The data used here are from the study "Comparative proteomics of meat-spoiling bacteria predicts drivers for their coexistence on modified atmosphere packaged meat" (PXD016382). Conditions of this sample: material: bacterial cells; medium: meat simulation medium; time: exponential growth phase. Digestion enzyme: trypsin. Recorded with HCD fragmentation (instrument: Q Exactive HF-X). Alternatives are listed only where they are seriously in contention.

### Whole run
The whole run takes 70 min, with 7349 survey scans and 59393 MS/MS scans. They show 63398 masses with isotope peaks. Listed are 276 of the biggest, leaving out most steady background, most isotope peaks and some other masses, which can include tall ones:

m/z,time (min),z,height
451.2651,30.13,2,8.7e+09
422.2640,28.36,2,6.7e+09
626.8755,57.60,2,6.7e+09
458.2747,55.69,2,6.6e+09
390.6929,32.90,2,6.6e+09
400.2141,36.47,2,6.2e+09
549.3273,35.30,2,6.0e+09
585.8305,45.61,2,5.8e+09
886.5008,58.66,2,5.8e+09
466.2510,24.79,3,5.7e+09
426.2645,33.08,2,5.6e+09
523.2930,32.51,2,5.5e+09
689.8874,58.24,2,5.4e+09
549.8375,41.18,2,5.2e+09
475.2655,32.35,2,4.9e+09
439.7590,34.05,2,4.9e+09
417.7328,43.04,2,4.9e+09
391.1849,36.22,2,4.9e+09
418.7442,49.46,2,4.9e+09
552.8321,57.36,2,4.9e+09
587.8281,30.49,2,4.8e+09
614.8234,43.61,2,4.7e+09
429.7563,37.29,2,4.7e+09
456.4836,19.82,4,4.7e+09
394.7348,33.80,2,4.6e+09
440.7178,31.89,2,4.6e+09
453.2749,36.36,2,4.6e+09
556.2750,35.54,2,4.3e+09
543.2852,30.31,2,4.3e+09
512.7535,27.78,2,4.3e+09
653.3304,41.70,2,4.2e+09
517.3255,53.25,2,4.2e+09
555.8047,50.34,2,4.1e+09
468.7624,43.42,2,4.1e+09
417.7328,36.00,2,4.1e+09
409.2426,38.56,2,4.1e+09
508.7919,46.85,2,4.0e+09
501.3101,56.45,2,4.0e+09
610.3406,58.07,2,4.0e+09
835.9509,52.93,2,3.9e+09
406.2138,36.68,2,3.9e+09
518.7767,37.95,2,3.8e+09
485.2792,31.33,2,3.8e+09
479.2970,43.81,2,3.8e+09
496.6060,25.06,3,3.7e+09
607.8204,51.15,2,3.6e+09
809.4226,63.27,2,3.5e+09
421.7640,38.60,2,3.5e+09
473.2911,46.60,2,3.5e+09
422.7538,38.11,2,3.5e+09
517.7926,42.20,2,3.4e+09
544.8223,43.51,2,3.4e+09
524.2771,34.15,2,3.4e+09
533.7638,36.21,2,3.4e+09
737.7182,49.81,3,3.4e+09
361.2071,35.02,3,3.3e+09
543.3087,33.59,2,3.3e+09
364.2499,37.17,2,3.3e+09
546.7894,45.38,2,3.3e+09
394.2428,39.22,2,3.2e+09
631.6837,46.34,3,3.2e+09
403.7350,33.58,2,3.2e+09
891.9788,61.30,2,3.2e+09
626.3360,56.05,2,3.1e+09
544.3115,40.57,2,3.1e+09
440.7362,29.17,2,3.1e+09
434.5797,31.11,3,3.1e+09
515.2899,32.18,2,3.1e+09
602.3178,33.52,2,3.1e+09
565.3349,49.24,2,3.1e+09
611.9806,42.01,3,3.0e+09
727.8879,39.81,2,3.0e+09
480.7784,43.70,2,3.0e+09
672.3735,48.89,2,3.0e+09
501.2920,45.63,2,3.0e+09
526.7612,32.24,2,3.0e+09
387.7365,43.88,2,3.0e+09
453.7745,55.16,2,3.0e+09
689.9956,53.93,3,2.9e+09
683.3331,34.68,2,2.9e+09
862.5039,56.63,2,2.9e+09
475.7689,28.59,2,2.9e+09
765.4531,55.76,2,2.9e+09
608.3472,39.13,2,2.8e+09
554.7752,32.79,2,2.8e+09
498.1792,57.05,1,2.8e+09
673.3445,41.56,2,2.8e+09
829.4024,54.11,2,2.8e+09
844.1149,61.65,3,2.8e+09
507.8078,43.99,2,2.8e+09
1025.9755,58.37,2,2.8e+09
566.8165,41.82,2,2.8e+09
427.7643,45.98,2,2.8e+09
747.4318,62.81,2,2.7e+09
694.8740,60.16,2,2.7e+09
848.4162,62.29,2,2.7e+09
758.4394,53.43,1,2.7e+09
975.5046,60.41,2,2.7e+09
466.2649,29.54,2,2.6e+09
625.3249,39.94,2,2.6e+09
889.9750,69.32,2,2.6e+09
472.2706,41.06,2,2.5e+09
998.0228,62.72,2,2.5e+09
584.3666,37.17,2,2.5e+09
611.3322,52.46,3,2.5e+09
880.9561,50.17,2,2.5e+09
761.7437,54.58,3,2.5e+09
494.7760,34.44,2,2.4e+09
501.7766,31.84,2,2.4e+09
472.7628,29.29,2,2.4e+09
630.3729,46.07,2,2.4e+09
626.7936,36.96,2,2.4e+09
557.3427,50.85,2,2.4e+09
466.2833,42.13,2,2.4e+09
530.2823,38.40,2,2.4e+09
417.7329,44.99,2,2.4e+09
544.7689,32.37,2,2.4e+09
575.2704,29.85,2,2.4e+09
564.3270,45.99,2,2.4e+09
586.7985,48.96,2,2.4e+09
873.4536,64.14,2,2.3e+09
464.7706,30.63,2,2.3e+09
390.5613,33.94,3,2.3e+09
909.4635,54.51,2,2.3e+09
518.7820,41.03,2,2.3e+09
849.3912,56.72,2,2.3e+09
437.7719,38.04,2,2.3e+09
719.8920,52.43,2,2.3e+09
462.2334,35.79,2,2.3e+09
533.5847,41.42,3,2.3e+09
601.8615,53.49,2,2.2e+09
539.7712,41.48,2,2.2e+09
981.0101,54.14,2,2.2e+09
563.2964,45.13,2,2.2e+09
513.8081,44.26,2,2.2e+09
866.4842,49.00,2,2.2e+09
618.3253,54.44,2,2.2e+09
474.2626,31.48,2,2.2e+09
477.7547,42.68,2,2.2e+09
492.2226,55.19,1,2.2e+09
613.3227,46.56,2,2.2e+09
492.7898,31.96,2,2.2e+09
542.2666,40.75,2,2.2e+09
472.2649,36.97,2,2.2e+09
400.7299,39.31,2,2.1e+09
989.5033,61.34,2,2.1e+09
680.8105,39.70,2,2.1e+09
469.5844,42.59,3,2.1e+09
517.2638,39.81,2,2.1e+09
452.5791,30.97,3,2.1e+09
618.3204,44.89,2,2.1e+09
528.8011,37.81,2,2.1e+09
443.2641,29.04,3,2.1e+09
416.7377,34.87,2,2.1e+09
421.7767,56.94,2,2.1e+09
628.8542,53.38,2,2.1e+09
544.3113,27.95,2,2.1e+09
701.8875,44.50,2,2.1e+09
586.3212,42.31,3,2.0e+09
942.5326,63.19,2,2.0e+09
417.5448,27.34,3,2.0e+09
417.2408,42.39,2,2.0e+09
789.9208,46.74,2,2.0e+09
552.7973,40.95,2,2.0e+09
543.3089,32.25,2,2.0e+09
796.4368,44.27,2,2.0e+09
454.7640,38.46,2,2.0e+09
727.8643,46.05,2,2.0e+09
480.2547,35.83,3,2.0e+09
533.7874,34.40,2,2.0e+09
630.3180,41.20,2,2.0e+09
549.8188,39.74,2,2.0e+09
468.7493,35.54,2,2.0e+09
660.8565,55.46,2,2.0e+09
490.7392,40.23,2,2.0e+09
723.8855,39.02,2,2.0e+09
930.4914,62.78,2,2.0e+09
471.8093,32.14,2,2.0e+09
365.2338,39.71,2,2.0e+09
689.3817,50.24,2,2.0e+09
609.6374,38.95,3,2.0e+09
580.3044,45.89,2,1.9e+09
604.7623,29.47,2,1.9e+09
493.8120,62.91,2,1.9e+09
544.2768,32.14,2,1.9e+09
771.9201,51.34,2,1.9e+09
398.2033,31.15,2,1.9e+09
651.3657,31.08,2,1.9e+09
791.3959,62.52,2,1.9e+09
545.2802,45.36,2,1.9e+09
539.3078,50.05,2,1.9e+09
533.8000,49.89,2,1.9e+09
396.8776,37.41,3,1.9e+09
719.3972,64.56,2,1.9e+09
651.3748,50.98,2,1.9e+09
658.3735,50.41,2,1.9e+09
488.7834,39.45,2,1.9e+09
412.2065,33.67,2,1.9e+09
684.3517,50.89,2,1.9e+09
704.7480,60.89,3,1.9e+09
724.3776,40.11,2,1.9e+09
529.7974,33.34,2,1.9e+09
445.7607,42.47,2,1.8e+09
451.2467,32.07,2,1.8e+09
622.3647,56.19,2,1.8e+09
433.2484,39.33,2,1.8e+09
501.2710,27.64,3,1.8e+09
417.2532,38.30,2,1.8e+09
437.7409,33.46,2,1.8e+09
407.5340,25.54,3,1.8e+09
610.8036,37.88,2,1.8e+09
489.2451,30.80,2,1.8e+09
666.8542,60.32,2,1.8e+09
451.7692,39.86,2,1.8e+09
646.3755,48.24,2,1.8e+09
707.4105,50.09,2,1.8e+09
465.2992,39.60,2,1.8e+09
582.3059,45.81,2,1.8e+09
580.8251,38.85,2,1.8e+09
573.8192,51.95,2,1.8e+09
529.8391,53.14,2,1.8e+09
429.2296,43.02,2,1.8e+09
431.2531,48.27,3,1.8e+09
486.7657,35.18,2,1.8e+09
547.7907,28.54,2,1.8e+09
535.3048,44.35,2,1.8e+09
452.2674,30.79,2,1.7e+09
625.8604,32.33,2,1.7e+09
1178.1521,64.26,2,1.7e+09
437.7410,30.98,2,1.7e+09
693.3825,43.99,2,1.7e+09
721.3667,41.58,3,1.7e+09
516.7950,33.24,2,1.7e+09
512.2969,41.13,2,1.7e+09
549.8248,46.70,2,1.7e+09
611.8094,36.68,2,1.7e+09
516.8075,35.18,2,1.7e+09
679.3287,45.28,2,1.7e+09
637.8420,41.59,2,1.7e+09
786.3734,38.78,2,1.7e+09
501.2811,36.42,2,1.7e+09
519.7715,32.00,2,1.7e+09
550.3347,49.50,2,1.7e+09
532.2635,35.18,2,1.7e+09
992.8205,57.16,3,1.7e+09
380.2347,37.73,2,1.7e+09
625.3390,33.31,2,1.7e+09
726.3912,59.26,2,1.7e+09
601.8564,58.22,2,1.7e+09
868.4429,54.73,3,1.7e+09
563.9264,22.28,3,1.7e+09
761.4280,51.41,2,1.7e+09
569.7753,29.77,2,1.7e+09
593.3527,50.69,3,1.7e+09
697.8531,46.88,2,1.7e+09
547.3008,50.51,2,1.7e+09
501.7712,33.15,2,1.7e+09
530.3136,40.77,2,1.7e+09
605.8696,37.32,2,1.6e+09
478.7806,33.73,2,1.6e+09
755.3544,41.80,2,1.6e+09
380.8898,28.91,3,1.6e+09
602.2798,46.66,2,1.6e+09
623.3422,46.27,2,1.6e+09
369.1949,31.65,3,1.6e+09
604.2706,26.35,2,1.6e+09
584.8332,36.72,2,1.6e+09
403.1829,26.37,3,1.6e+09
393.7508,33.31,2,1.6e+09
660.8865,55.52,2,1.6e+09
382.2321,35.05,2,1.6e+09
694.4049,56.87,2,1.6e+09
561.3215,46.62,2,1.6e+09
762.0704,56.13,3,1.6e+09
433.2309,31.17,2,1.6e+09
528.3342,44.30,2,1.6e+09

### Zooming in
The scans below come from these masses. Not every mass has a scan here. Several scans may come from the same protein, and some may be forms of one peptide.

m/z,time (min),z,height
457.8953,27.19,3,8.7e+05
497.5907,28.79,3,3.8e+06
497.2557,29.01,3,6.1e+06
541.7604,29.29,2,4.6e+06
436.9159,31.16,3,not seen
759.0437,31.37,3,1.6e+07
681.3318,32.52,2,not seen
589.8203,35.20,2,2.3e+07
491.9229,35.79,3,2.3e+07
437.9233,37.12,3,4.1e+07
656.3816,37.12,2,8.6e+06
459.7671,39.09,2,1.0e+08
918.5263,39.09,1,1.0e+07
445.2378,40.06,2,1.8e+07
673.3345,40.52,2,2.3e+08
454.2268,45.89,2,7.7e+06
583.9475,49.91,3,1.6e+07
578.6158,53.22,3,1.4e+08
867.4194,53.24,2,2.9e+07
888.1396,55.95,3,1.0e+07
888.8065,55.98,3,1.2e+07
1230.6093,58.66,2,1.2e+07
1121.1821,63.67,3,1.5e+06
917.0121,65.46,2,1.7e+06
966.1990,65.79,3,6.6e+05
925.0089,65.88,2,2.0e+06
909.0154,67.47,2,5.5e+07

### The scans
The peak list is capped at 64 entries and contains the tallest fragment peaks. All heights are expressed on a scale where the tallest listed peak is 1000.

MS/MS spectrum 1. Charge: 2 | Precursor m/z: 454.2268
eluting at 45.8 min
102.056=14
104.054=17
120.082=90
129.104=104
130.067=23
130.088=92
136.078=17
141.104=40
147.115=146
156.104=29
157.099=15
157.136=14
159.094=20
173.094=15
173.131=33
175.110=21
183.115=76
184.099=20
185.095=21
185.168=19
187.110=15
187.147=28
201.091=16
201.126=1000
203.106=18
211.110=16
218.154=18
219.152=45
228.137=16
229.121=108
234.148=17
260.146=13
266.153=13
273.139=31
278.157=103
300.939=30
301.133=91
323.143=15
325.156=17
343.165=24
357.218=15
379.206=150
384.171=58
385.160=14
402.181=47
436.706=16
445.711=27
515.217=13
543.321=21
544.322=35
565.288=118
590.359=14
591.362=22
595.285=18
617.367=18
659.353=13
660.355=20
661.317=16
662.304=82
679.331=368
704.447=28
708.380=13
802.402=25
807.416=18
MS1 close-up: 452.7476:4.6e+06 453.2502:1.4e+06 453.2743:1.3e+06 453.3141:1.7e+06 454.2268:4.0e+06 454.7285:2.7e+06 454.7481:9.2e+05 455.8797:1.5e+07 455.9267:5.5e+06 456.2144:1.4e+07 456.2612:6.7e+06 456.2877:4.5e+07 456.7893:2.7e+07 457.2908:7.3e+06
Leading candidate: DLNWTMK
Match confidence: 0.99
Fragment matches: 104.054 (imm. M), 129.104 (y_1-H2O+), 130.088 (y_1-NH3+), 147.115 (y_1+), 159.094 (imm. W), 201.126 (a_2+), 211.110 (b_2-H2O+), 228.137 (int(LN)), 229.121 (b_2+), 260.146 (y_2-H2O+), 273.139 (int(NW-CO)), 278.157 (y_2+), 301.133 (int(NW)), 325.156 (b_3-H2O+), 343.165 (b_3+), 379.206 (y_3+), 384.171 (int(NWT-H2O)), 402.181 (int(NWT)), 445.711 (parent-NH3++), 565.288 (y_4+), 661.317 (y_5-H2O+), 662.304 (y_5-NH3+), 679.331 (y_5+)

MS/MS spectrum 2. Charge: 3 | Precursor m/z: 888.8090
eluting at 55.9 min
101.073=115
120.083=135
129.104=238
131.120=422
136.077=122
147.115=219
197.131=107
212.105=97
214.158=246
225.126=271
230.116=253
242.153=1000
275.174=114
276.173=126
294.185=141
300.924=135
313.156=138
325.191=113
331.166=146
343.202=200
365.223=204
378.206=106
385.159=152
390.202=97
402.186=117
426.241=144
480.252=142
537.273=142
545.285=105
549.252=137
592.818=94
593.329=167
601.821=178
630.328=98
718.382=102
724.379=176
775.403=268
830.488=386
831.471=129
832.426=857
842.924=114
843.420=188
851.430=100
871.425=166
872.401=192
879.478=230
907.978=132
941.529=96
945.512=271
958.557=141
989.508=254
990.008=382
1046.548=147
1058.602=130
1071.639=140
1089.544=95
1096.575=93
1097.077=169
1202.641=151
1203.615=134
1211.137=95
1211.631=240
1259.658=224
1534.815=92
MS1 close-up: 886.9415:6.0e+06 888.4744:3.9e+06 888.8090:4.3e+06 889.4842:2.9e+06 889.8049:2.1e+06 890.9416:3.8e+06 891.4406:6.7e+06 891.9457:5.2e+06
Leading candidate: LQTQTIYIQNSLANNHVMLDAFK as its M+2 isotope
Match confidence: 0.98
Fragment matches: 101.073 (imm. Q), 120.083 (imm. F), 129.104 (y_1-H2O+), 136.077 (imm. Y), 147.115 (y_1+), 214.158 (a_2+), 225.126 (b_2-NH3+), 242.153 (b_2+), 276.173 (y_2-H2O+), 294.185 (y_2+), 313.156 (int(TQT-H2O)), 325.191 (b_3-H2O+), 331.166 (int(TQT)), 343.202 (b_3+), 365.223 (y_3+), 378.206 (int(TIY)), 480.252 (y_4+), 724.379 (y_6+), 842.924 (y_15-NH3++), 843.420 (y_15-NH3++ iso1), 851.430 (y_15++), 907.978 (y_16++), 989.508 (y_17++), 990.008 (y_17++ iso1), 1096.575 (y_19++), 1097.077 (y_19++ iso1), 1211.137 (y_21++), 1211.631 (y_21++ iso1)

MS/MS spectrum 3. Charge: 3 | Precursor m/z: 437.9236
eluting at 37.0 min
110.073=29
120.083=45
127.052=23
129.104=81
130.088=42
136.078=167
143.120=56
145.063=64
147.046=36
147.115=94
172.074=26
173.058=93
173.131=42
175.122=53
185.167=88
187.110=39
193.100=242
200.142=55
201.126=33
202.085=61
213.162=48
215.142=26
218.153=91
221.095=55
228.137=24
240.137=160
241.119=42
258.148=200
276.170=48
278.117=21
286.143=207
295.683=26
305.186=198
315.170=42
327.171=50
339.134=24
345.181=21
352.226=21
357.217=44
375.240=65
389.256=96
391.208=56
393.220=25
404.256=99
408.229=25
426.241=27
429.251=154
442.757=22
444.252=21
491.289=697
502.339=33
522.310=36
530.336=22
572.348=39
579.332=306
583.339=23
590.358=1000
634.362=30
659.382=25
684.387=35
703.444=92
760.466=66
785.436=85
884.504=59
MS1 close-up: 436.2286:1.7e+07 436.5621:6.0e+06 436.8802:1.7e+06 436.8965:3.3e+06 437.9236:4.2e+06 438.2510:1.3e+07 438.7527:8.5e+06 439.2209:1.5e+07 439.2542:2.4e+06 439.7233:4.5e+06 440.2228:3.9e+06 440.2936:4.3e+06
Leading candidate: ISNIVTTAHISR
Match confidence: 0.90
Fragment matches: 110.073 (imm. H), 173.131 (a_2+), 175.122 (y_1+), 201.126 (b_2+), 315.170 (b_3+), 375.240 (y_3+), 393.220 (y_7++), 442.757 (y_8++), 583.339 (y_5+), 684.387 (y_6+), 785.436 (y_7+), 884.504 (y_8+)

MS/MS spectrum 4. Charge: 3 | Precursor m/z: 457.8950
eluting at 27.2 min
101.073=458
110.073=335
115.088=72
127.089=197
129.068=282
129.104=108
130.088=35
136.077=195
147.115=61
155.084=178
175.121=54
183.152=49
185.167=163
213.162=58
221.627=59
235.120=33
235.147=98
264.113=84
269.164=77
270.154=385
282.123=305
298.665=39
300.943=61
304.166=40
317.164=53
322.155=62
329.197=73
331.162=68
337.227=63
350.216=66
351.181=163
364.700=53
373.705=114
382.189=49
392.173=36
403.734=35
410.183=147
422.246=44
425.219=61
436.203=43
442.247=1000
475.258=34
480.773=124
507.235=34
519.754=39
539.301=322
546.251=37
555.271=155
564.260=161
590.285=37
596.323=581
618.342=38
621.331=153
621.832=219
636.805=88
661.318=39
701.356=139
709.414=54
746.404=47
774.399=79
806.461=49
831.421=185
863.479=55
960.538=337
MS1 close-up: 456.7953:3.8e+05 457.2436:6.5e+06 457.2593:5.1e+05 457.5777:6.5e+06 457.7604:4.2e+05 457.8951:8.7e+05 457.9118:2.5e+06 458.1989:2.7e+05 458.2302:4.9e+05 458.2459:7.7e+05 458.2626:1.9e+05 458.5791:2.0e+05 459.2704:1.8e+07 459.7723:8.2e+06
Leading candidate: VYAADEQRYEK
Match confidence: 0.90
Fragment matches: 130.088 (y_1-NH3+), 136.077 (imm. Y), 147.115 (y_1+), 235.147 (a_2+), 519.754 (y_8++), 546.251 (y_9-H2O++), 555.271 (y_9++), 636.805 (y_10++)

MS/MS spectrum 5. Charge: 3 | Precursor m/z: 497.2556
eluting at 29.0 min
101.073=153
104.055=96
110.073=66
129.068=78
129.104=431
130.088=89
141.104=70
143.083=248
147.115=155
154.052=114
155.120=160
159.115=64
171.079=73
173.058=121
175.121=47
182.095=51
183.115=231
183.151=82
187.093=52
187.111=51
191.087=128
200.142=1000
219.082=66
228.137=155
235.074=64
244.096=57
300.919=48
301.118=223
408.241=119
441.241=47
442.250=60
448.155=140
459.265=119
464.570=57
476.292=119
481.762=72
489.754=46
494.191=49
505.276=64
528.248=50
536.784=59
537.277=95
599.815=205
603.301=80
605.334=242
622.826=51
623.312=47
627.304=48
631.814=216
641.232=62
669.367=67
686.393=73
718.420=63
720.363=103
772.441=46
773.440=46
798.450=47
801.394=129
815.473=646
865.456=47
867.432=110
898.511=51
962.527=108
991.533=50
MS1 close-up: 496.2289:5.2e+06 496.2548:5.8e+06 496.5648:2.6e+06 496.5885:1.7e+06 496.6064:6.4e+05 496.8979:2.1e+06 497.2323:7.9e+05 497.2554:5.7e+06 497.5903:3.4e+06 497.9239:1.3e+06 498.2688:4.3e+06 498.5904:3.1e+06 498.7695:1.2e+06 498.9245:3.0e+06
Leading candidate: NLGDQM[+15.9949]PLENSKK
Match confidence: 0.99
Fragment matches: 101.073 (imm. Q), 104.055 (imm. M), 129.104 (y_1-H2O+), 130.088 (y_1-NH3+), 147.115 (y_1+), 173.058 (int(GD)), 200.142 (a_2+), 228.137 (b_2+), 244.096 (int(DQ)), 301.118 (int(GDQ)), 408.241 (y_7++), 448.155 (int(GDQM[+15.9949])), 459.265 (y_4-NH3+), 476.292 (y_4+), 481.762 (y_8++), 528.248 (b_5+), 536.784 (y_9-H2O++), 537.277 (y_9-NH3++), 599.815 (y_11-CH4SO++), 603.301 (y_10++), 605.334 (y_5+), 631.814 (y_11++), 669.367 (int(PLENSK)), 718.420 (y_6+), 798.450 (y_7-NH3+), 815.473 (y_7+), 898.511 (y_8-CH4SO+)

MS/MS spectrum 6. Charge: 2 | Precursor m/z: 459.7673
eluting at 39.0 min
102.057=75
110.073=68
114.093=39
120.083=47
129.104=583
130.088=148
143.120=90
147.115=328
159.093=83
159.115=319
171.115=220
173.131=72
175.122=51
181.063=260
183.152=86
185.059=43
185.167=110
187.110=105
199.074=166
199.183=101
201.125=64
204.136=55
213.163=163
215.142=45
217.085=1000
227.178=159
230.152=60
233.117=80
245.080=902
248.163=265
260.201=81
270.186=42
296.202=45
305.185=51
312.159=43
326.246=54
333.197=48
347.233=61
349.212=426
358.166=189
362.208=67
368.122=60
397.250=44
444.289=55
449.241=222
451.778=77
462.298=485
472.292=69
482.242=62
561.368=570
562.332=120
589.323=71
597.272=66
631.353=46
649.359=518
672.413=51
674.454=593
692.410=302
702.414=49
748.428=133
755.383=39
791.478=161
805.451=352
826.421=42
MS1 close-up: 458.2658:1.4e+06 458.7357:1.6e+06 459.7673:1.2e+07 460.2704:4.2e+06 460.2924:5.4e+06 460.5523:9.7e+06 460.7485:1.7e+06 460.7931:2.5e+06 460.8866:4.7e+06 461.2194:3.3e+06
Leading candidate: DELVITTK
Match confidence: 0.99
Fragment matches: 102.057 (imm. E), 129.104 (y_1-H2O+), 130.088 (y_1-NH3+), 147.115 (y_1+), 185.167 (int(LV-CO)), 213.163 (int(LV)), 215.142 (int(IT)), 217.085 (a_2+), 230.152 (y_2-H2O+), 245.080 (b_2+), 248.163 (y_2+), 326.246 (int(LVI)), 349.212 (y_3+), 358.166 (b_3+), 444.289 (y_4-H2O+), 462.298 (y_4+), 561.368 (y_5+), 674.454 (y_6+)
Further peaks fit a co-eluting peptide: LGVSLSGTGK (2+, m/z 459.77): 171.115 (b_2+), 204.136 (y_2+), 270.186 (b_3+), 305.185 (y_3+), 362.208 (y_4+), 449.241 (y_5+), 649.359 (y_7+), 748.428 (y_8+), 805.451 (y_9+)

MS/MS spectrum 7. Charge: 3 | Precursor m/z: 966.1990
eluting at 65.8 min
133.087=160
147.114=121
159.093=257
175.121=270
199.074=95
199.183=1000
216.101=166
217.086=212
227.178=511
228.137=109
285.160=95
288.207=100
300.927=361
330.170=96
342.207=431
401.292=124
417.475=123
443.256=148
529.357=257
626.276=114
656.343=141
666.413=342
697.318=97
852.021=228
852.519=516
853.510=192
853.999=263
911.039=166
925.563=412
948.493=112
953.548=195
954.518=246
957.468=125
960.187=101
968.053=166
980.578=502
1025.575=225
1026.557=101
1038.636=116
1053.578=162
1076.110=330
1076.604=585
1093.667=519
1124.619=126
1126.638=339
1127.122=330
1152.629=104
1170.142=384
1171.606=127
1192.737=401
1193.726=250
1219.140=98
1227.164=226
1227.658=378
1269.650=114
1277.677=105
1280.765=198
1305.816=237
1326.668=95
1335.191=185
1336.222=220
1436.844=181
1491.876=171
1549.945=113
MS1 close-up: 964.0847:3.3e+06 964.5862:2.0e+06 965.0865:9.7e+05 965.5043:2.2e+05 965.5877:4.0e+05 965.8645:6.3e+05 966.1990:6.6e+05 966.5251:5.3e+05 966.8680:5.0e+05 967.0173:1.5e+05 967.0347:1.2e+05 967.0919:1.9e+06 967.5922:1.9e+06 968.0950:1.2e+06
Leading candidate: LLDTNSTTDDISQWLVIQSVHQLIR as its M+1 isotope
Match confidence: 0.90
Fragment matches: 159.093 (imm. W), 175.121 (y_1+), 199.074 (int(DT-H2O)), 199.183 (a_2+), 216.101 (int(TN)), 217.086 (int(DT)), 227.178 (b_2+), 288.207 (y_2+), 330.170 (int(LDT)), 342.207 (b_3+), 401.292 (y_3+), 443.256 (b_4+), 529.357 (y_4+), 666.413 (y_5+), 852.519 (y_7+), 853.999 (y_14++), 960.187 (parent-NH3+++), 968.053 (y_16++), 980.578 (y_8+), 1025.575 (y_17++), 1076.110 (y_18++), 1076.604 (y_18++ iso1), 1093.667 (y_9+), 1126.638 (y_19++), 1170.142 (y_20++), 1192.737 (y_10+), 1227.164 (y_21++), 1227.658 (y_21++ iso1), 1277.677 (y_22++), 1305.816 (y_11+), 1326.668 (y_23-NH3++), 1335.191 (y_23++), 1491.876 (y_12+)

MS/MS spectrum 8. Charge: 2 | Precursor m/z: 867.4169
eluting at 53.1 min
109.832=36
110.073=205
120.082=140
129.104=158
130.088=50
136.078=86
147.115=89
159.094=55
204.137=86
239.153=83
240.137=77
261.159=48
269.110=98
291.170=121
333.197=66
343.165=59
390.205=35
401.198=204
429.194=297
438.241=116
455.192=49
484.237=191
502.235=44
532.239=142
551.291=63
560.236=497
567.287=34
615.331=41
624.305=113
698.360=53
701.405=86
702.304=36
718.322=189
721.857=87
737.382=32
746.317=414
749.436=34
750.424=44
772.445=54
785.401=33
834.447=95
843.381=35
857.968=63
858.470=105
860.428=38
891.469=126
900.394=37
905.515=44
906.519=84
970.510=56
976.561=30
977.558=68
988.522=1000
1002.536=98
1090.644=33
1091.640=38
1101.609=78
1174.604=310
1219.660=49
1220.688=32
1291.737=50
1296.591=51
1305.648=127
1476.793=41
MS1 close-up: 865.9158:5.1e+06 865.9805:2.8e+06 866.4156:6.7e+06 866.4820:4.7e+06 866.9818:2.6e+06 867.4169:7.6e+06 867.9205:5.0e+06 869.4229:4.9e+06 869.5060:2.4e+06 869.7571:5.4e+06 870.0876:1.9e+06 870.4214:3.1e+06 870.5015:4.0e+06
Leading candidate: AGYHMWPGPLGEFSGK
Match confidence: 0.99
Fragment matches: 110.073 (imm. H), 120.082 (imm. F), 129.104 (y_1-H2O+), 130.088 (y_1-NH3+), 136.078 (imm. Y), 147.115 (y_1+), 159.094 (imm. W), 204.137 (y_2+), 269.110 (int(HM)), 291.170 (y_3+), 401.198 (a_4+), 429.194 (b_4+), 438.241 (y_4+), 455.192 (int(HMW)), 532.239 (a_5+), 551.291 (int(PGPLGE)), 560.236 (b_5+), 567.287 (y_5+), 624.305 (y_6+), 718.322 (a_6+), 721.857 (y_13++), 746.317 (b_6+), 834.447 (y_8+), 891.469 (y_9+), 900.394 (b_8+), 970.510 (y_10-H2O+), 988.522 (y_10+), 1174.604 (y_11+), 1296.591 (b_12+), 1305.648 (y_12+)

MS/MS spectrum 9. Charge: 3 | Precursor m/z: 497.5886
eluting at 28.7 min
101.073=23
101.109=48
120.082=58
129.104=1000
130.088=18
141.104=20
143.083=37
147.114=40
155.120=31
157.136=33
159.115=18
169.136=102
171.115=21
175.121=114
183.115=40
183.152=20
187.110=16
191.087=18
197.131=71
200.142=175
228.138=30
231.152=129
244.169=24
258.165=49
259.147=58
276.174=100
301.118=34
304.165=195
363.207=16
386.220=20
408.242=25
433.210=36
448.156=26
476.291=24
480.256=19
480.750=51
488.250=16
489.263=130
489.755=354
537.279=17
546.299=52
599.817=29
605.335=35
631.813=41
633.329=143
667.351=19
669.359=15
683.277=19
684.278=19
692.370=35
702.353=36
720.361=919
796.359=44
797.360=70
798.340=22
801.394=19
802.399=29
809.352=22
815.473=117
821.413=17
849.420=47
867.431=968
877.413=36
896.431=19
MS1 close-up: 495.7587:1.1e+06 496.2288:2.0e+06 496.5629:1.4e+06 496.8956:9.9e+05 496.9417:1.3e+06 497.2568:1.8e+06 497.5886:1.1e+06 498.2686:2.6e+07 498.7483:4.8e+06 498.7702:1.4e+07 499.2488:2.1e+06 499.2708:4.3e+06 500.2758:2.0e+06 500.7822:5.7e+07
Leading candidate: NLGDQM[+15.9949]PLENSKK as its M+1 isotope
Match confidence: 0.70
Fragment matches: 101.073 (imm. Q), 101.109 (imm. K), 129.104 (y_1-H2O+), 130.088 (y_1-NH3+), 147.114 (y_1+), 200.142 (a_2+), 228.138 (b_2+), 408.242 (y_7++), 476.291 (y_4+), 537.279 (y_9-NH3++), 599.817 (y_11-CH4SO++), 605.335 (y_5+), 631.813 (y_11++), 815.473 (y_7+)

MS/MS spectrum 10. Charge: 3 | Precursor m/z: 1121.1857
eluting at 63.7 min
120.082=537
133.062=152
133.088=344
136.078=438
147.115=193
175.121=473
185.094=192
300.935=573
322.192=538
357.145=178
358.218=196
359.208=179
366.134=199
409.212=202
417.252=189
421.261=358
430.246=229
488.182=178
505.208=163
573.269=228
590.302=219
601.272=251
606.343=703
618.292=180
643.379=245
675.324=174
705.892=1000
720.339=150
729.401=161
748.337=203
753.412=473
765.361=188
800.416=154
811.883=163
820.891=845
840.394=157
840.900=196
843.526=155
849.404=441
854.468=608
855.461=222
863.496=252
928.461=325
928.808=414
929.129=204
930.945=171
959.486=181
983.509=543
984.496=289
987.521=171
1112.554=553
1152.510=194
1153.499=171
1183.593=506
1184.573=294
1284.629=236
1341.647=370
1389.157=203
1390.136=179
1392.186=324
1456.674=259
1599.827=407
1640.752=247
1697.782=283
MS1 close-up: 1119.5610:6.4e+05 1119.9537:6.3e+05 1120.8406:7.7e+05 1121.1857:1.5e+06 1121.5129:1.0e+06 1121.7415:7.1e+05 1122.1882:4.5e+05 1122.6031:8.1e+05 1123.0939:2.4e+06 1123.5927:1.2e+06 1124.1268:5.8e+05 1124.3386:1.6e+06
Leading candidate: AFDNGIFSFDNASNYGPSN[+0.9840]GTAEETFGQVFR as its M+1 isotope
Match confidence: 0.90
Fragment matches: 120.082 (imm. F), 136.078 (imm. Y), 175.121 (y_1+), 185.094 (int(PS)), 322.192 (y_2+), 357.145 (int(GPSN[+0.9840])), 421.261 (y_3+), 488.182 (b_5-NH3+), 505.208 (b_5+), 590.302 (a_6+), 601.272 (b_6-NH3+), 606.343 (y_5+), 618.292 (b_6+), 720.339 (y_13-NH3++), 748.337 (b_7-NH3+), 753.412 (y_6+), 765.361 (b_7+), 811.883 (y_15-H2O++), 820.891 (y_15++), 840.394 (y_16-H2O++), 840.900 (y_16-NH3++), 849.404 (y_16++), 854.468 (y_7+), 930.945 (y_17++), 983.509 (y_8+), 1112.554 (y_9+), 1183.593 (y_10+), 1284.629 (y_11+), 1341.647 (y_12+), 1456.674 (y_13+), 1640.752 (y_15+), 1697.782 (y_16+)

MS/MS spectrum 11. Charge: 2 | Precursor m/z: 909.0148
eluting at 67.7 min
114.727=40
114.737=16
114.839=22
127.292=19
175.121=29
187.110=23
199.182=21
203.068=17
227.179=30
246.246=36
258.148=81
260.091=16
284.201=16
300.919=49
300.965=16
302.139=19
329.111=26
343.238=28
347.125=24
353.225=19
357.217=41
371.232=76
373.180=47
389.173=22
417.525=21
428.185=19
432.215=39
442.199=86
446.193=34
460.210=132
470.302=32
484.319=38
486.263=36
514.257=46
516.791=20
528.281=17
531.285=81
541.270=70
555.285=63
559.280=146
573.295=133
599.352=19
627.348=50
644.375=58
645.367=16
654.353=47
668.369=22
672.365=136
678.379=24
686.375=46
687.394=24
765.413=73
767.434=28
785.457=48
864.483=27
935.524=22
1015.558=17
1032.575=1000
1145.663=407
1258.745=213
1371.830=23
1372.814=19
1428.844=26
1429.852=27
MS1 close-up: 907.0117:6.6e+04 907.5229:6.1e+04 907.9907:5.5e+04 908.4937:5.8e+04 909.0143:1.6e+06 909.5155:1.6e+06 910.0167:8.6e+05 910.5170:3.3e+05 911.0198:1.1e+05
Leading candidate: VSDSGLILPAVSFGLWR
Match confidence: 0.99
Fragment matches: 175.121 (y_1+), 187.110 (b_2+), 199.182 (int(LI-CO)), 203.068 (int(SD)), 227.179 (int(LI)), 258.148 (int(SGL)), 260.091 (int(DSG)), 284.201 (int(GLI)), 302.139 (b_3+), 347.125 (int(SDSG)), 371.232 (int(SGLI)), 389.173 (b_4+), 428.185 (b_5-H2O+), 446.193 (b_5+), 516.791 (y_9++), 531.285 (a_6+), 541.270 (b_6-H2O+), 559.280 (b_6+), 654.353 (b_7-H2O+), 672.365 (b_7+), 678.379 (y_5+), 765.413 (y_6+), 767.434 (b_8-H2O+), 785.457 (b_8+), 864.483 (y_7+), 935.524 (y_8+), 1032.575 (y_9+), 1145.663 (y_10+), 1258.745 (y_11+), 1371.830 (y_12+), 1428.844 (y_13+), 1429.852 (y_13+ iso1)

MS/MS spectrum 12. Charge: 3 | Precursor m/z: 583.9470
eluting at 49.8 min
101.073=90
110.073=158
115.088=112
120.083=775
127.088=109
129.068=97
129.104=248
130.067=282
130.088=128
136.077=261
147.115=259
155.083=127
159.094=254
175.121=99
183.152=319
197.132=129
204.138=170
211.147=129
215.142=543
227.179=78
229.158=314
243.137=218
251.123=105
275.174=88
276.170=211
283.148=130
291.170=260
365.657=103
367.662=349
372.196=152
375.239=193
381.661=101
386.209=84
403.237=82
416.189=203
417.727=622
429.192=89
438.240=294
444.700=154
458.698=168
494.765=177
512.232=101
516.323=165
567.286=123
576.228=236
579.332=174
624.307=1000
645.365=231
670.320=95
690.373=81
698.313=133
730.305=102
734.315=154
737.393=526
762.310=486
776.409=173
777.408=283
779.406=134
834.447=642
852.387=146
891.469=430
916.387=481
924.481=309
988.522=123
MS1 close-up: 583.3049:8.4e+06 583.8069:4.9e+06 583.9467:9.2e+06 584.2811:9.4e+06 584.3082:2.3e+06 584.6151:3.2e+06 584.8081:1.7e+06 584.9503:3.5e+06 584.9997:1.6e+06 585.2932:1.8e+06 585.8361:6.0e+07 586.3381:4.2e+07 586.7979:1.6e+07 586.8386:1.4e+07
Relative to scan 8, the neutral mass is about 16.00 Da heavier. The peaks in common include scan 8's y_2+, y_3+, y_4+, y_5+, y_6+, y_8+, y_9+ and y_10+. Shifted by that mass: that scan's b_5+ to 576.228, b_6+ to 762.310, b_8+ to 916.387.
Leading candidate: AGYHM[+15.9949]WPGPLGEFSGK
Match confidence: 0.99
Fragment matches: 101.073 (a_2+), 110.073 (imm. H), 120.083 (imm. F), 127.088 (int(PG-CO)), 129.068 (b_2+), 129.104 (y_1-H2O+), 130.088 (y_1-NH3+), 136.077 (imm. Y), 147.115 (y_1+), 155.083 (int(PG)), 159.094 (imm. W), 183.152 (int(PL-CO)), 204.138 (y_2+), 211.147 (int(PL)), 291.170 (y_3+), 381.661 (b_6++), 417.727 (y_8++), 429.192 (b_4+), 438.240 (y_4+), 458.698 (b_8++), 494.765 (y_10++), 512.232 (b_5-CH4SO+), 567.286 (y_5+), 576.228 (b_5+), 624.307 (y_6+), 698.313 (b_6-CH4SO+), 734.315 (a_6+), 737.393 (y_7+), 762.310 (b_6+), 834.447 (y_8+), 852.387 (b_8-CH4SO+), 891.469 (y_9+), 916.387 (b_8+), 988.522 (y_10+)
Further peaks fit a co-eluting peptide: ELFMELQQK (2+, m/z 583.31): 243.137 (b_2+), 275.174 (y_2+), 403.237 (y_3+), 516.323 (y_4+), 645.365 (y_5+), 776.409 (y_6+)

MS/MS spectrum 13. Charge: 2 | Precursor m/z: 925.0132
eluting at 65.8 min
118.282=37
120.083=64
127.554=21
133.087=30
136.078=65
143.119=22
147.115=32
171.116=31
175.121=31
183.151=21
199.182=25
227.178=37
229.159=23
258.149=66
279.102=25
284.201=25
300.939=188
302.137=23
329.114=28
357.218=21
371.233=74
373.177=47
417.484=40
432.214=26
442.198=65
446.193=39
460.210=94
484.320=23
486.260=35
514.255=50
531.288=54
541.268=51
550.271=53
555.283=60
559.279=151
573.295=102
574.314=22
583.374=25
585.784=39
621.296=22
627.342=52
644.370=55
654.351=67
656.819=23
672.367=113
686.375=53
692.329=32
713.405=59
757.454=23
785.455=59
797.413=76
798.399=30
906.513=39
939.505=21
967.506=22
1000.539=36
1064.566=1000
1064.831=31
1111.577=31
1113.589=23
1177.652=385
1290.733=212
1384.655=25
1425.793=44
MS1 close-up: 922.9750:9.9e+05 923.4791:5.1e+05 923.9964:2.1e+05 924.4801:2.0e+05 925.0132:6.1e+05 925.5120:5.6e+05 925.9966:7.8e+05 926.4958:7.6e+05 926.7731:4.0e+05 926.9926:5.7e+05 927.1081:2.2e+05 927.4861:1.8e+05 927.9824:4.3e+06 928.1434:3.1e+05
Leading candidate: VSDSGLILPAVSFGLW[+31.9898]R
Match confidence: 0.35
Fragment matches: 120.083 (imm. F), 143.119 (int(GL-CO)), 171.116 (int(GL)), 175.121 (y_1+), 199.182 (int(LI-CO)), 227.178 (int(LI)), 258.149 (int(SGL)), 284.201 (int(GLI)), 302.137 (b_3+), 371.233 (int(SGLI)), 373.177 (int(DSGL)), 446.193 (b_5+), 541.268 (b_6-H2O+), 559.279 (b_6+), 644.370 (a_7+), 654.351 (b_7-H2O+), 672.367 (b_7+), 757.454 (a_8+), 785.455 (b_8+), 797.413 (y_6+), 967.506 (y_8+), 1064.566 (y_9+), 1177.652 (y_10+), 1290.733 (y_11+)

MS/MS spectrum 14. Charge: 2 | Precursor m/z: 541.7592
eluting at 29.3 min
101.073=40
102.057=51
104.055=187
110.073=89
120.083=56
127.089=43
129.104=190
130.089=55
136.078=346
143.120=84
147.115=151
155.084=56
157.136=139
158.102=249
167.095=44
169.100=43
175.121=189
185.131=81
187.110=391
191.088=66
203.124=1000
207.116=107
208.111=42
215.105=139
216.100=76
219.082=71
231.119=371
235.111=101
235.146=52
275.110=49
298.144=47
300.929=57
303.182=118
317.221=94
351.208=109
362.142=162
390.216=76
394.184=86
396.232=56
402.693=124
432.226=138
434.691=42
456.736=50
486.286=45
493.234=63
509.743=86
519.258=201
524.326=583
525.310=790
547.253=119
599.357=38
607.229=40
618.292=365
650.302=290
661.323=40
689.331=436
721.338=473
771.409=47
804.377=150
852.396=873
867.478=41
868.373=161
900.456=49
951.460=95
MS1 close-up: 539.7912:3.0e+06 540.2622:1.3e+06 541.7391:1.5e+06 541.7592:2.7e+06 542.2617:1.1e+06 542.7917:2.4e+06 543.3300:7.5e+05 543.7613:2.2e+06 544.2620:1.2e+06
Leading candidate: MVYAADEQR
Match confidence: 0.99
Fragment matches: 101.073 (imm. Q), 102.057 (imm. E), 104.055 (imm. M), 136.078 (imm. Y), 175.121 (y_1+), 203.124 (a_2+), 207.116 (int(YA-CO)), 231.119 (b_2+), 235.111 (int(YA)), 303.182 (y_2+), 394.184 (b_3+), 432.226 (y_3+), 547.253 (y_4+), 618.292 (y_5+), 689.331 (y_6+), 852.396 (y_7+), 951.460 (y_8+)

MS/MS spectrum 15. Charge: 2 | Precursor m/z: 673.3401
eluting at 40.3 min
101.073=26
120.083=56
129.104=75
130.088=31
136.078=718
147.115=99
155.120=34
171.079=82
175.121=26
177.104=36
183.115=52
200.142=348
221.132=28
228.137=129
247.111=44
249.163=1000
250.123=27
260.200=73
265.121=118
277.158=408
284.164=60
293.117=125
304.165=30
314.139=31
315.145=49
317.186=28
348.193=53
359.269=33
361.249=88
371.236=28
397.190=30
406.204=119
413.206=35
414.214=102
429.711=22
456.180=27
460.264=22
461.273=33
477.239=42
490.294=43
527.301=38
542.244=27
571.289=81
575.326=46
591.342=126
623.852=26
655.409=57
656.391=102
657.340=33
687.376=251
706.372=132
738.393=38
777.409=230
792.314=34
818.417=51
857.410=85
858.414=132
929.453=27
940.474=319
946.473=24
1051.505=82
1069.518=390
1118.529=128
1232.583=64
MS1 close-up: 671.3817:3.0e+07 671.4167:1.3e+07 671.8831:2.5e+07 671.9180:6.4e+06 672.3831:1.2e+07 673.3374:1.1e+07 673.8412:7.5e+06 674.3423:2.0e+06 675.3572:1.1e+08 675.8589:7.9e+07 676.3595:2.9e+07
Leading candidate: NLGDQMPLENSK
Match confidence: 0.90
Fragment matches: 101.073 (imm. Q), 129.104 (y_1-H2O+), 130.088 (y_1-NH3+), 147.115 (y_1+), 200.142 (a_2+), 228.137 (b_2+), 348.193 (y_3+), 477.239 (y_4+), 687.376 (y_6+), 818.417 (y_7+), 929.453 (y_8-NH3+), 946.473 (y_8+), 1118.529 (y_10+)

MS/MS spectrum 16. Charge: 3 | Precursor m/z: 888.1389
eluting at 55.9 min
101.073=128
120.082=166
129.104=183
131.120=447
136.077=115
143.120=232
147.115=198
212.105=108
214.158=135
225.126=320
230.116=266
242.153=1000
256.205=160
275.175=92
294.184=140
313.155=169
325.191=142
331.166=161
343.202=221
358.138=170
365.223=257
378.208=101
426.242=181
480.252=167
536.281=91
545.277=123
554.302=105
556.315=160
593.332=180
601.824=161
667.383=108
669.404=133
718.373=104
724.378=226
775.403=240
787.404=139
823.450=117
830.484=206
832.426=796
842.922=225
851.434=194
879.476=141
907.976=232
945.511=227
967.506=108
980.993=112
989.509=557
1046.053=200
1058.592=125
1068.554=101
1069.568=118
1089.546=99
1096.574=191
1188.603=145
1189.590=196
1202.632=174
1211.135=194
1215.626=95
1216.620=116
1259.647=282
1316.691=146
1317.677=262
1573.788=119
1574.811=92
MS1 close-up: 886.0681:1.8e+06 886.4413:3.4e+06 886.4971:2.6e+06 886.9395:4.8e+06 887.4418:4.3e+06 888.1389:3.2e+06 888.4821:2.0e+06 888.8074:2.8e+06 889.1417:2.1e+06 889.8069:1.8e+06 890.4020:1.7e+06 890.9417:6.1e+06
Leading candidate: LQTQTIYIQNSLANNHVMLDAFK
Match confidence: 0.99
Fragment matches: 101.073 (imm. Q), 120.082 (imm. F), 129.104 (y_1-H2O+), 136.077 (imm. Y), 147.115 (y_1+), 212.105 (int(QT-H2O)), 214.158 (a_2+), 225.126 (b_2-NH3+), 230.116 (int(QT)), 242.153 (b_2+), 294.184 (y_2+), 313.155 (int(TQT-H2O)), 325.191 (b_3-H2O+), 331.166 (int(TQT)), 343.202 (b_3+), 365.223 (y_3+), 378.208 (int(TIY)), 480.252 (y_4+), 554.302 (b_5-H2O+), 593.332 (y_5+), 667.383 (b_6-H2O+), 724.378 (y_6+), 787.404 (y_14++), 823.450 (y_7+), 842.922 (y_15-NH3++), 851.434 (y_15++), 907.976 (y_16++), 980.993 (y_17-NH3++), 989.509 (y_17++), 1046.053 (y_18++), 1096.574 (y_19++), 1188.603 (y_10+), 1211.135 (y_21++), 1259.647 (y_11+), 1573.788 (y_14+)

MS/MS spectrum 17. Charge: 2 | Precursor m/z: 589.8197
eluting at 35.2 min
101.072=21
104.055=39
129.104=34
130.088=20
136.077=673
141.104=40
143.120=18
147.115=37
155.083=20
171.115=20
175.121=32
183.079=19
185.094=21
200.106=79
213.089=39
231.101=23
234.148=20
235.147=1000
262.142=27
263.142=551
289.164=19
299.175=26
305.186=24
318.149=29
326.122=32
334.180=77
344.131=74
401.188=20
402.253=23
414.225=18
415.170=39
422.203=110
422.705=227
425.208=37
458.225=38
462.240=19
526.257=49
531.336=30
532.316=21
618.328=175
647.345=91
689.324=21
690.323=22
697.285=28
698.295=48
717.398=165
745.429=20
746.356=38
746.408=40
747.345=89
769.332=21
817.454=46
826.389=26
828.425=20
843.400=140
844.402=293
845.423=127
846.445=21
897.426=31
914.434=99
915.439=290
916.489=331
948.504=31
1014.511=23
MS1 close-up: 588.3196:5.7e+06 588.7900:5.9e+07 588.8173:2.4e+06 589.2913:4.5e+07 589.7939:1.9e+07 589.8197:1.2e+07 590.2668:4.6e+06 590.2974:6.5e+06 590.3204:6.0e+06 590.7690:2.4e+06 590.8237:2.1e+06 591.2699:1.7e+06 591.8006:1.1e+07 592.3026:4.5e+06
Leading candidate: YVAQVSEINR
Match confidence: 0.99
Fragment matches: 101.072 (imm. Q), 136.077 (imm. Y), 143.120 (int(VA-CO)), 171.115 (int(VA)), 175.121 (y_1+), 200.106 (int(AQ)), 235.147 (a_2+), 263.142 (b_2+), 289.164 (y_2+), 299.175 (int(VAQ)), 334.180 (b_3+), 402.253 (y_3+), 414.225 (y_7-H2O++), 462.240 (b_4+), 618.328 (y_5+), 717.398 (y_6+), 828.425 (y_7-NH3+), 916.489 (y_8+)

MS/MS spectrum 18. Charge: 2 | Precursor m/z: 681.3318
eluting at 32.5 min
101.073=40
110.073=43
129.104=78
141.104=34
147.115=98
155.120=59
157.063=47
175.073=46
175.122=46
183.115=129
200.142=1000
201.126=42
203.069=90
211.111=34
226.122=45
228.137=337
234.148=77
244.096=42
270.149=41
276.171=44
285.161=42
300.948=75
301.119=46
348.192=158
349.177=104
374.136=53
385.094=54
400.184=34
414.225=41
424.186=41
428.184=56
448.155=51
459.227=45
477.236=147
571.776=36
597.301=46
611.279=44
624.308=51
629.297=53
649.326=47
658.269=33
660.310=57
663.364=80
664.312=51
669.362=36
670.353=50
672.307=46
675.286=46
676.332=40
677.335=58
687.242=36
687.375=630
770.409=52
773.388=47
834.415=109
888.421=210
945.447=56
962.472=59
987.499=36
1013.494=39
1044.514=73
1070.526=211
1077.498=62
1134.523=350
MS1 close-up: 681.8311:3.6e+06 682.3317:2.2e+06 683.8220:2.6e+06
Compared with scan 15, this peptide measures about 15.98 Da heavier. The peaks in common include scan 15's b_2+, y_1+, y_3+, y_4+ and y_6+. Shifted by that mass: that scan's y_7+ to 834.415, y_8+ to 962.472, y_10+ to 1134.523.
Leading candidate: NLGDQM[+15.9949]PLENSK
Match confidence: 0.99
Fragment matches: 101.073 (imm. Q), 129.104 (y_1-H2O+), 147.115 (y_1+), 200.142 (a_2+), 211.111 (b_2-NH3+), 228.137 (b_2+), 234.148 (y_2+), 244.096 (int(DQ)), 285.161 (b_3+), 301.119 (int(GDQ)), 348.192 (y_3+), 400.184 (b_4+), 448.155 (int(GDQM[+15.9949])), 459.227 (y_4-H2O+), 477.236 (y_4+), 624.308 (y_11++), 649.326 (parent-CH4SO++), 669.362 (y_6-H2O+), 670.353 (y_6-NH3+), 675.286 (b_6+), 687.375 (y_6+), 770.409 (y_7-CH4SO+), 834.415 (y_7+), 945.447 (y_8-NH3+), 962.472 (y_8+), 1070.526 (y_10-CH4SO+), 1077.498 (y_9+), 1134.523 (y_10+)

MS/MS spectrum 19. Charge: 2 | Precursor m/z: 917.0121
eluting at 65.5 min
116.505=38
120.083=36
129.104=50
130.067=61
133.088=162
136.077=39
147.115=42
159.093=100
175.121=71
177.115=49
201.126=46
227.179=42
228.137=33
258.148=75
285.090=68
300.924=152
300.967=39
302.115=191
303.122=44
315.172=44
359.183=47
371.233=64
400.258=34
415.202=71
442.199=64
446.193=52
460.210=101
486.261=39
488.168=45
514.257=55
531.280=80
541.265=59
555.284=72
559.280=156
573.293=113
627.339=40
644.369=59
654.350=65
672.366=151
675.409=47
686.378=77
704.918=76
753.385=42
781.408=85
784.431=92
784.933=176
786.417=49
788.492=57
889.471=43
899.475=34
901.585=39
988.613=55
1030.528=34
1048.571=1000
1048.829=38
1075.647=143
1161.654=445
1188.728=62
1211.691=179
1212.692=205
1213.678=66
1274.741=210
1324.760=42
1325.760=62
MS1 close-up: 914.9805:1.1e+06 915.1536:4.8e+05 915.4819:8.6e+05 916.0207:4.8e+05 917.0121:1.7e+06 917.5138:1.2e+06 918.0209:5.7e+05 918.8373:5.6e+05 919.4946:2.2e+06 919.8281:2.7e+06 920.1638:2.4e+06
Leading candidate: VSDSGLILPAVSFGLW[+15.9949]R
Match confidence: 0.35
Fragment matches: 120.083 (imm. F), 159.093 (imm. W), 175.121 (y_1+), 227.179 (int(LI)), 258.148 (int(SGL)), 371.233 (int(SGLI)), 446.193 (b_5+), 531.280 (a_6+), 541.265 (b_6-H2O+), 559.280 (b_6+), 644.369 (a_7+), 654.350 (b_7-H2O+), 672.366 (b_7+), 781.408 (y_6+), 1048.571 (y_9+), 1161.654 (y_10+), 1274.741 (y_11+)

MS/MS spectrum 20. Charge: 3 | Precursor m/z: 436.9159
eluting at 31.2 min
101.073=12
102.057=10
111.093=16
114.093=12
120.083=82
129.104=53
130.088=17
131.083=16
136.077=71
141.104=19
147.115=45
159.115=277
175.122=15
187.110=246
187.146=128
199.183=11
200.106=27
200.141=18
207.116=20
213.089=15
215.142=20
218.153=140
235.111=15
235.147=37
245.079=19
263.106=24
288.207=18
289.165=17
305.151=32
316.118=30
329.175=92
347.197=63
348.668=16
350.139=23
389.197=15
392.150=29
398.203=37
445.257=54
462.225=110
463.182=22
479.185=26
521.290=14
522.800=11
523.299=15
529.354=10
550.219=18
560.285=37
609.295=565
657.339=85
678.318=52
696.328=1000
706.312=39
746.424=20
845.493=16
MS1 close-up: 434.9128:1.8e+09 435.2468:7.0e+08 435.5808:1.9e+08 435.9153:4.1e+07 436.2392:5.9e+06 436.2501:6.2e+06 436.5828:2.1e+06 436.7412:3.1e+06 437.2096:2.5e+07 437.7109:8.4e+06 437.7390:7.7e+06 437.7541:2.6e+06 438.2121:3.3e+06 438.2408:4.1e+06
Leading candidate: YVAQVSEINRK as its M+2 isotope
Match confidence: 0.45
Fragment matches: 130.088 (y_1-NH3+), 136.077 (imm. Y), 147.115 (y_1+), 235.147 (a_2+), 522.800 (y_9++), 523.299 (y_9++ iso1), 746.424 (y_6+), 845.493 (y_7+)

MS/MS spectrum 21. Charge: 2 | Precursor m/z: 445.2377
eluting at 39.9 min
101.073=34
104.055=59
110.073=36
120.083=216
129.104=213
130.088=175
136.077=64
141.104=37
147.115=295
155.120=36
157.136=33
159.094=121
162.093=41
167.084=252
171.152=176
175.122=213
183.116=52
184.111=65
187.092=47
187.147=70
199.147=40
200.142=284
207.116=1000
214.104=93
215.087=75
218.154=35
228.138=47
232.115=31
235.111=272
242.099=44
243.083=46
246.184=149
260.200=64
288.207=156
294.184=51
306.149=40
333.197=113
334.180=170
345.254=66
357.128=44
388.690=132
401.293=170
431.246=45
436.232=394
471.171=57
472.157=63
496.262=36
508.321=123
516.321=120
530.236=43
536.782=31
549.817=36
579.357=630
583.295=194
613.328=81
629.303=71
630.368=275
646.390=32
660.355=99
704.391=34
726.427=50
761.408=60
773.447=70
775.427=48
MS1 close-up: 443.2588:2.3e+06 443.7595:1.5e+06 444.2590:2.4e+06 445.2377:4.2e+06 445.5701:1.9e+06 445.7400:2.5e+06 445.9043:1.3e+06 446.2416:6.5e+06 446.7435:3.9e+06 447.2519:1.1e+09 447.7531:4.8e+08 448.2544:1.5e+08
Leading candidate: QMNDLLR
Match confidence: 0.99
Fragment matches: 101.073 (a_1+), 104.055 (imm. M), 175.122 (y_1+), 232.115 (a_2+), 242.099 (b_2-H2O+), 243.083 (b_2-NH3+), 288.207 (y_2+), 357.128 (b_3-NH3+), 401.293 (y_3+), 436.232 (parent-H2O++), 471.171 (b_4-H2O+), 472.157 (b_4-NH3+), 516.321 (y_4+), 630.368 (y_5+), 761.408 (y_6+)

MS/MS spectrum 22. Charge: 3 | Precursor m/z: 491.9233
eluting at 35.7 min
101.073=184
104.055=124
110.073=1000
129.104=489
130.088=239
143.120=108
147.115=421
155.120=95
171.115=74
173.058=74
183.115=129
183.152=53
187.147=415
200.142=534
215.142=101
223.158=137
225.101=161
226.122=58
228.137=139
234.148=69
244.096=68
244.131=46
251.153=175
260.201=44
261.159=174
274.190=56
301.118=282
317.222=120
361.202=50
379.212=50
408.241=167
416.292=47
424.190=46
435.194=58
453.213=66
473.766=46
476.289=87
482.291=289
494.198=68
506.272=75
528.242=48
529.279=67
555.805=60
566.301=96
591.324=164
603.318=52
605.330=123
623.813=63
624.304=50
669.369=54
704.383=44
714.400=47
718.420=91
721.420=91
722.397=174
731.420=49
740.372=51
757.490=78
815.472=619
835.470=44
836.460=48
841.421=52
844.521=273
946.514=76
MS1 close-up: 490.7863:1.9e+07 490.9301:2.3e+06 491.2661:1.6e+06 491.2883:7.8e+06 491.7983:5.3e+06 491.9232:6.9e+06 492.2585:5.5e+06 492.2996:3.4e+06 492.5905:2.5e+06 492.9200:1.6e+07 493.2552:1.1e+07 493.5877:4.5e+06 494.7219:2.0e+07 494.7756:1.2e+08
Against scan 5, the neutral mass is about 16.00 Da lighter. Recurring here: that scan's b_2+, b_5+, y_1+, y_4+, y_5+, y_6+, y_7+ and y_7++. Shifted by that mass, divided by the ion's charge: scan 5's y_8++ to 473.766, y_11++ to 623.813.
Leading candidate: NLGDQMPLENSKK
Match confidence: 0.99
Fragment matches: 101.073 (imm. Q), 104.055 (imm. M), 129.104 (y_1-H2O+), 130.088 (y_1-NH3+), 147.115 (y_1+), 200.142 (a_2+), 228.137 (b_2+), 301.118 (int(GDQ)), 408.241 (y_7++), 473.766 (y_8++), 476.289 (y_4+), 528.242 (b_5+), 529.279 (y_9-NH3++), 605.330 (y_5+), 623.813 (y_11++), 669.369 (int(PLENSK)), 718.420 (y_6+), 815.472 (y_7+), 946.514 (y_8+)

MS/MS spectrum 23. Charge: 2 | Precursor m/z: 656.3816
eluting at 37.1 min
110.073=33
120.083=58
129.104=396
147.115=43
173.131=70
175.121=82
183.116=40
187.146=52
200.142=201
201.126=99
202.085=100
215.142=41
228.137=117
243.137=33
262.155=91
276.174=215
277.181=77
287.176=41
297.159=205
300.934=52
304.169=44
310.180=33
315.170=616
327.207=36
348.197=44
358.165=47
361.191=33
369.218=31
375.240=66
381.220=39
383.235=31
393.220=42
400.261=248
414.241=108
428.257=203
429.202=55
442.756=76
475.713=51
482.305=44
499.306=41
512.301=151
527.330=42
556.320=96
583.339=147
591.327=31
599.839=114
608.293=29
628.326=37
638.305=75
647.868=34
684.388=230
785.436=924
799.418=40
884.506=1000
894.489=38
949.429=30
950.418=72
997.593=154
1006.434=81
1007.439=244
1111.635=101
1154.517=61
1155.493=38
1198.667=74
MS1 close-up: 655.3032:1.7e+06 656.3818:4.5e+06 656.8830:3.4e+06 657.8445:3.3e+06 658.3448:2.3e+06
Same neutral mass as scan 3, in a different charge state and at about the same time. Shared peaks include that scan's y_1+, y_3+, y_5+, y_6+, y_7+, y_7++, y_8+ and y_8++.
Leading candidate: ISNIVTTAHISR
Match confidence: 0.99
Fragment matches: 110.073 (imm. H), 173.131 (a_2+), 175.121 (y_1+), 183.116 (b_2-H2O+), 200.142 (int(NI-CO)), 201.126 (b_2+), 202.085 (int(SN)), 228.137 (int(NI)), 262.155 (y_2+), 287.176 (a_3+), 297.159 (b_3-H2O+), 315.170 (b_3+), 327.207 (int(NIV)), 375.240 (y_3+), 393.220 (y_7++), 400.261 (a_4+), 414.241 (int(SNIV)), 428.257 (b_4+), 442.756 (y_8++), 512.301 (y_4+), 527.330 (b_5+), 556.320 (y_10++), 583.339 (y_5+), 591.327 (y_11-NH3++), 599.839 (y_11++), 647.868 (parent-NH3++), 684.388 (y_6+), 785.436 (y_7+), 884.506 (y_8+), 997.593 (y_9+), 1111.635 (y_10+), 1198.667 (y_11+)

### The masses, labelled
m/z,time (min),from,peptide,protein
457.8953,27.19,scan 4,VYAADEQRYEK,Aldo/keto reductase (A0A9Q3XTG4)
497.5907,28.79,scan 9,NLGDQM[+15.9949]PLENSKK as its M+1 isotope (uncertain),"Aldo/keto reductase (A0A9Q3XTG4), if the peptide is right"
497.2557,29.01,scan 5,NLGDQM[+15.9949]PLENSKK,Aldo/keto reductase (A0A9Q3XTG4)
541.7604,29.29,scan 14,MVYAADEQR,Aldo/keto reductase (A0A9Q3XTG4)
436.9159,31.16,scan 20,YVAQVSEINRK as its M+2 isotope (only a guess),"Magnesium and cobalt transport protein CorA (A0ABP2BA59), if the peptide is right"
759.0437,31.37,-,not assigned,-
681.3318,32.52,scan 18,NLGDQM[+15.9949]PLENSK,Aldo/keto reductase (A0A9Q3XTG4)
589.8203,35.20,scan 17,YVAQVSEINR,Magnesium and cobalt transport protein CorA (A0ABP2BA59)
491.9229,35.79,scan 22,NLGDQMPLENSKK,Aldo/keto reductase (A0A9Q3XTG4)
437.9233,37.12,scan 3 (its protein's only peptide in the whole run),ISNIVTTAHISR,Transcription regulator (A0ABM9V199) (rests on one peptide)
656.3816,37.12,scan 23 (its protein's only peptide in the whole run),ISNIVTTAHISR,Transcription regulator (A0ABM9V199) (rests on one peptide)
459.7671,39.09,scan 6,DELVITTK,Aldo/keto reductase (A0A9Q3XTG4)
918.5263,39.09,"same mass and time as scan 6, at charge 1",DELVITTK,Aldo/keto reductase (A0A9Q3XTG4)
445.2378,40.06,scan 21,QMNDLLR,Magnesium and cobalt transport protein CorA (A0ABP2BA59)
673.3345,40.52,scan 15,NLGDQMPLENSK,Aldo/keto reductase (A0A9Q3XTG4)
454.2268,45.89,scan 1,DLNWTMK,Magnesium and cobalt transport protein CorA (A0ABP2BA59)
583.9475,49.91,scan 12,AGYHM[+15.9949]WPGPLGEFSGK,Aldo/keto reductase (A0A9Q3XTG4)
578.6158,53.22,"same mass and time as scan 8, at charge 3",AGYHMWPGPLGEFSGK,Aldo/keto reductase (A0A9Q3XTG4)
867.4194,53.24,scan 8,AGYHMWPGPLGEFSGK,Aldo/keto reductase (A0A9Q3XTG4)
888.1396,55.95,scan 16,LQTQTIYIQNSLANNHVMLDAFK,Magnesium and cobalt transport protein CorA (A0ABP2BA59)
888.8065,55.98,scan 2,LQTQTIYIQNSLANNHVMLDAFK as its M+2 isotope,Magnesium and cobalt transport protein CorA (A0ABP2BA59)
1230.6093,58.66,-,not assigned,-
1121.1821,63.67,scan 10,AFDNGIFSFDNASNYGPSN[+0.9840]GTAEETFGQVFR as its M+1 isotope,Aldo/keto reductase (A0A9Q3XTG4)
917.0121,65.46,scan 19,VSDSGLILPAVSFGLW[+15.9949]R (only a guess),"Aldo/keto reductase (A0A9Q3XTG4), if the peptide is right"
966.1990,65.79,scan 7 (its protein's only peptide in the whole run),LLDTNSTTDDISQWLVIQSVHQLIR as its M+1 isotope,Transcription regulator (A0ABM9V199) (rests on one peptide)
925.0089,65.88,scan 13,VSDSGLILPAVSFGLW[+31.9898]R (only a guess),"Aldo/keto reductase (A0A9Q3XTG4), if the peptide is right"
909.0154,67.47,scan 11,VSDSGLILPAVSFGLWR,Aldo/keto reductase (A0A9Q3XTG4)

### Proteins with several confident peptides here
- Scans 1, 2, 16, 17 and 21: 4 peptides of Magnesium and cobalt transport protein CorA (C122C_0689, A0ABP2BA59). These scans cover residues 134-143, 161-190 and 240-246 of its 307 residues. Scan 20 may belong here too.
- Scans 3, 7 and 23: 2 peptides of Transcription regulator (C122C_1170, A0ABM9V199). These scans cover residues 35-46 and 125-149 of its 175 residues.
- Scans 4, 5, 6, 8, 10, 11, 12, 14, 15, 18 and 22: 8 peptides of Aldo/keto reductase (KIJ12_08035, A0A9Q3XTG4). These scans cover residues 1-12, 18-47, 52-82 and 90-113 of its 330 residues. Scans 9, 13 and 19 may belong here too.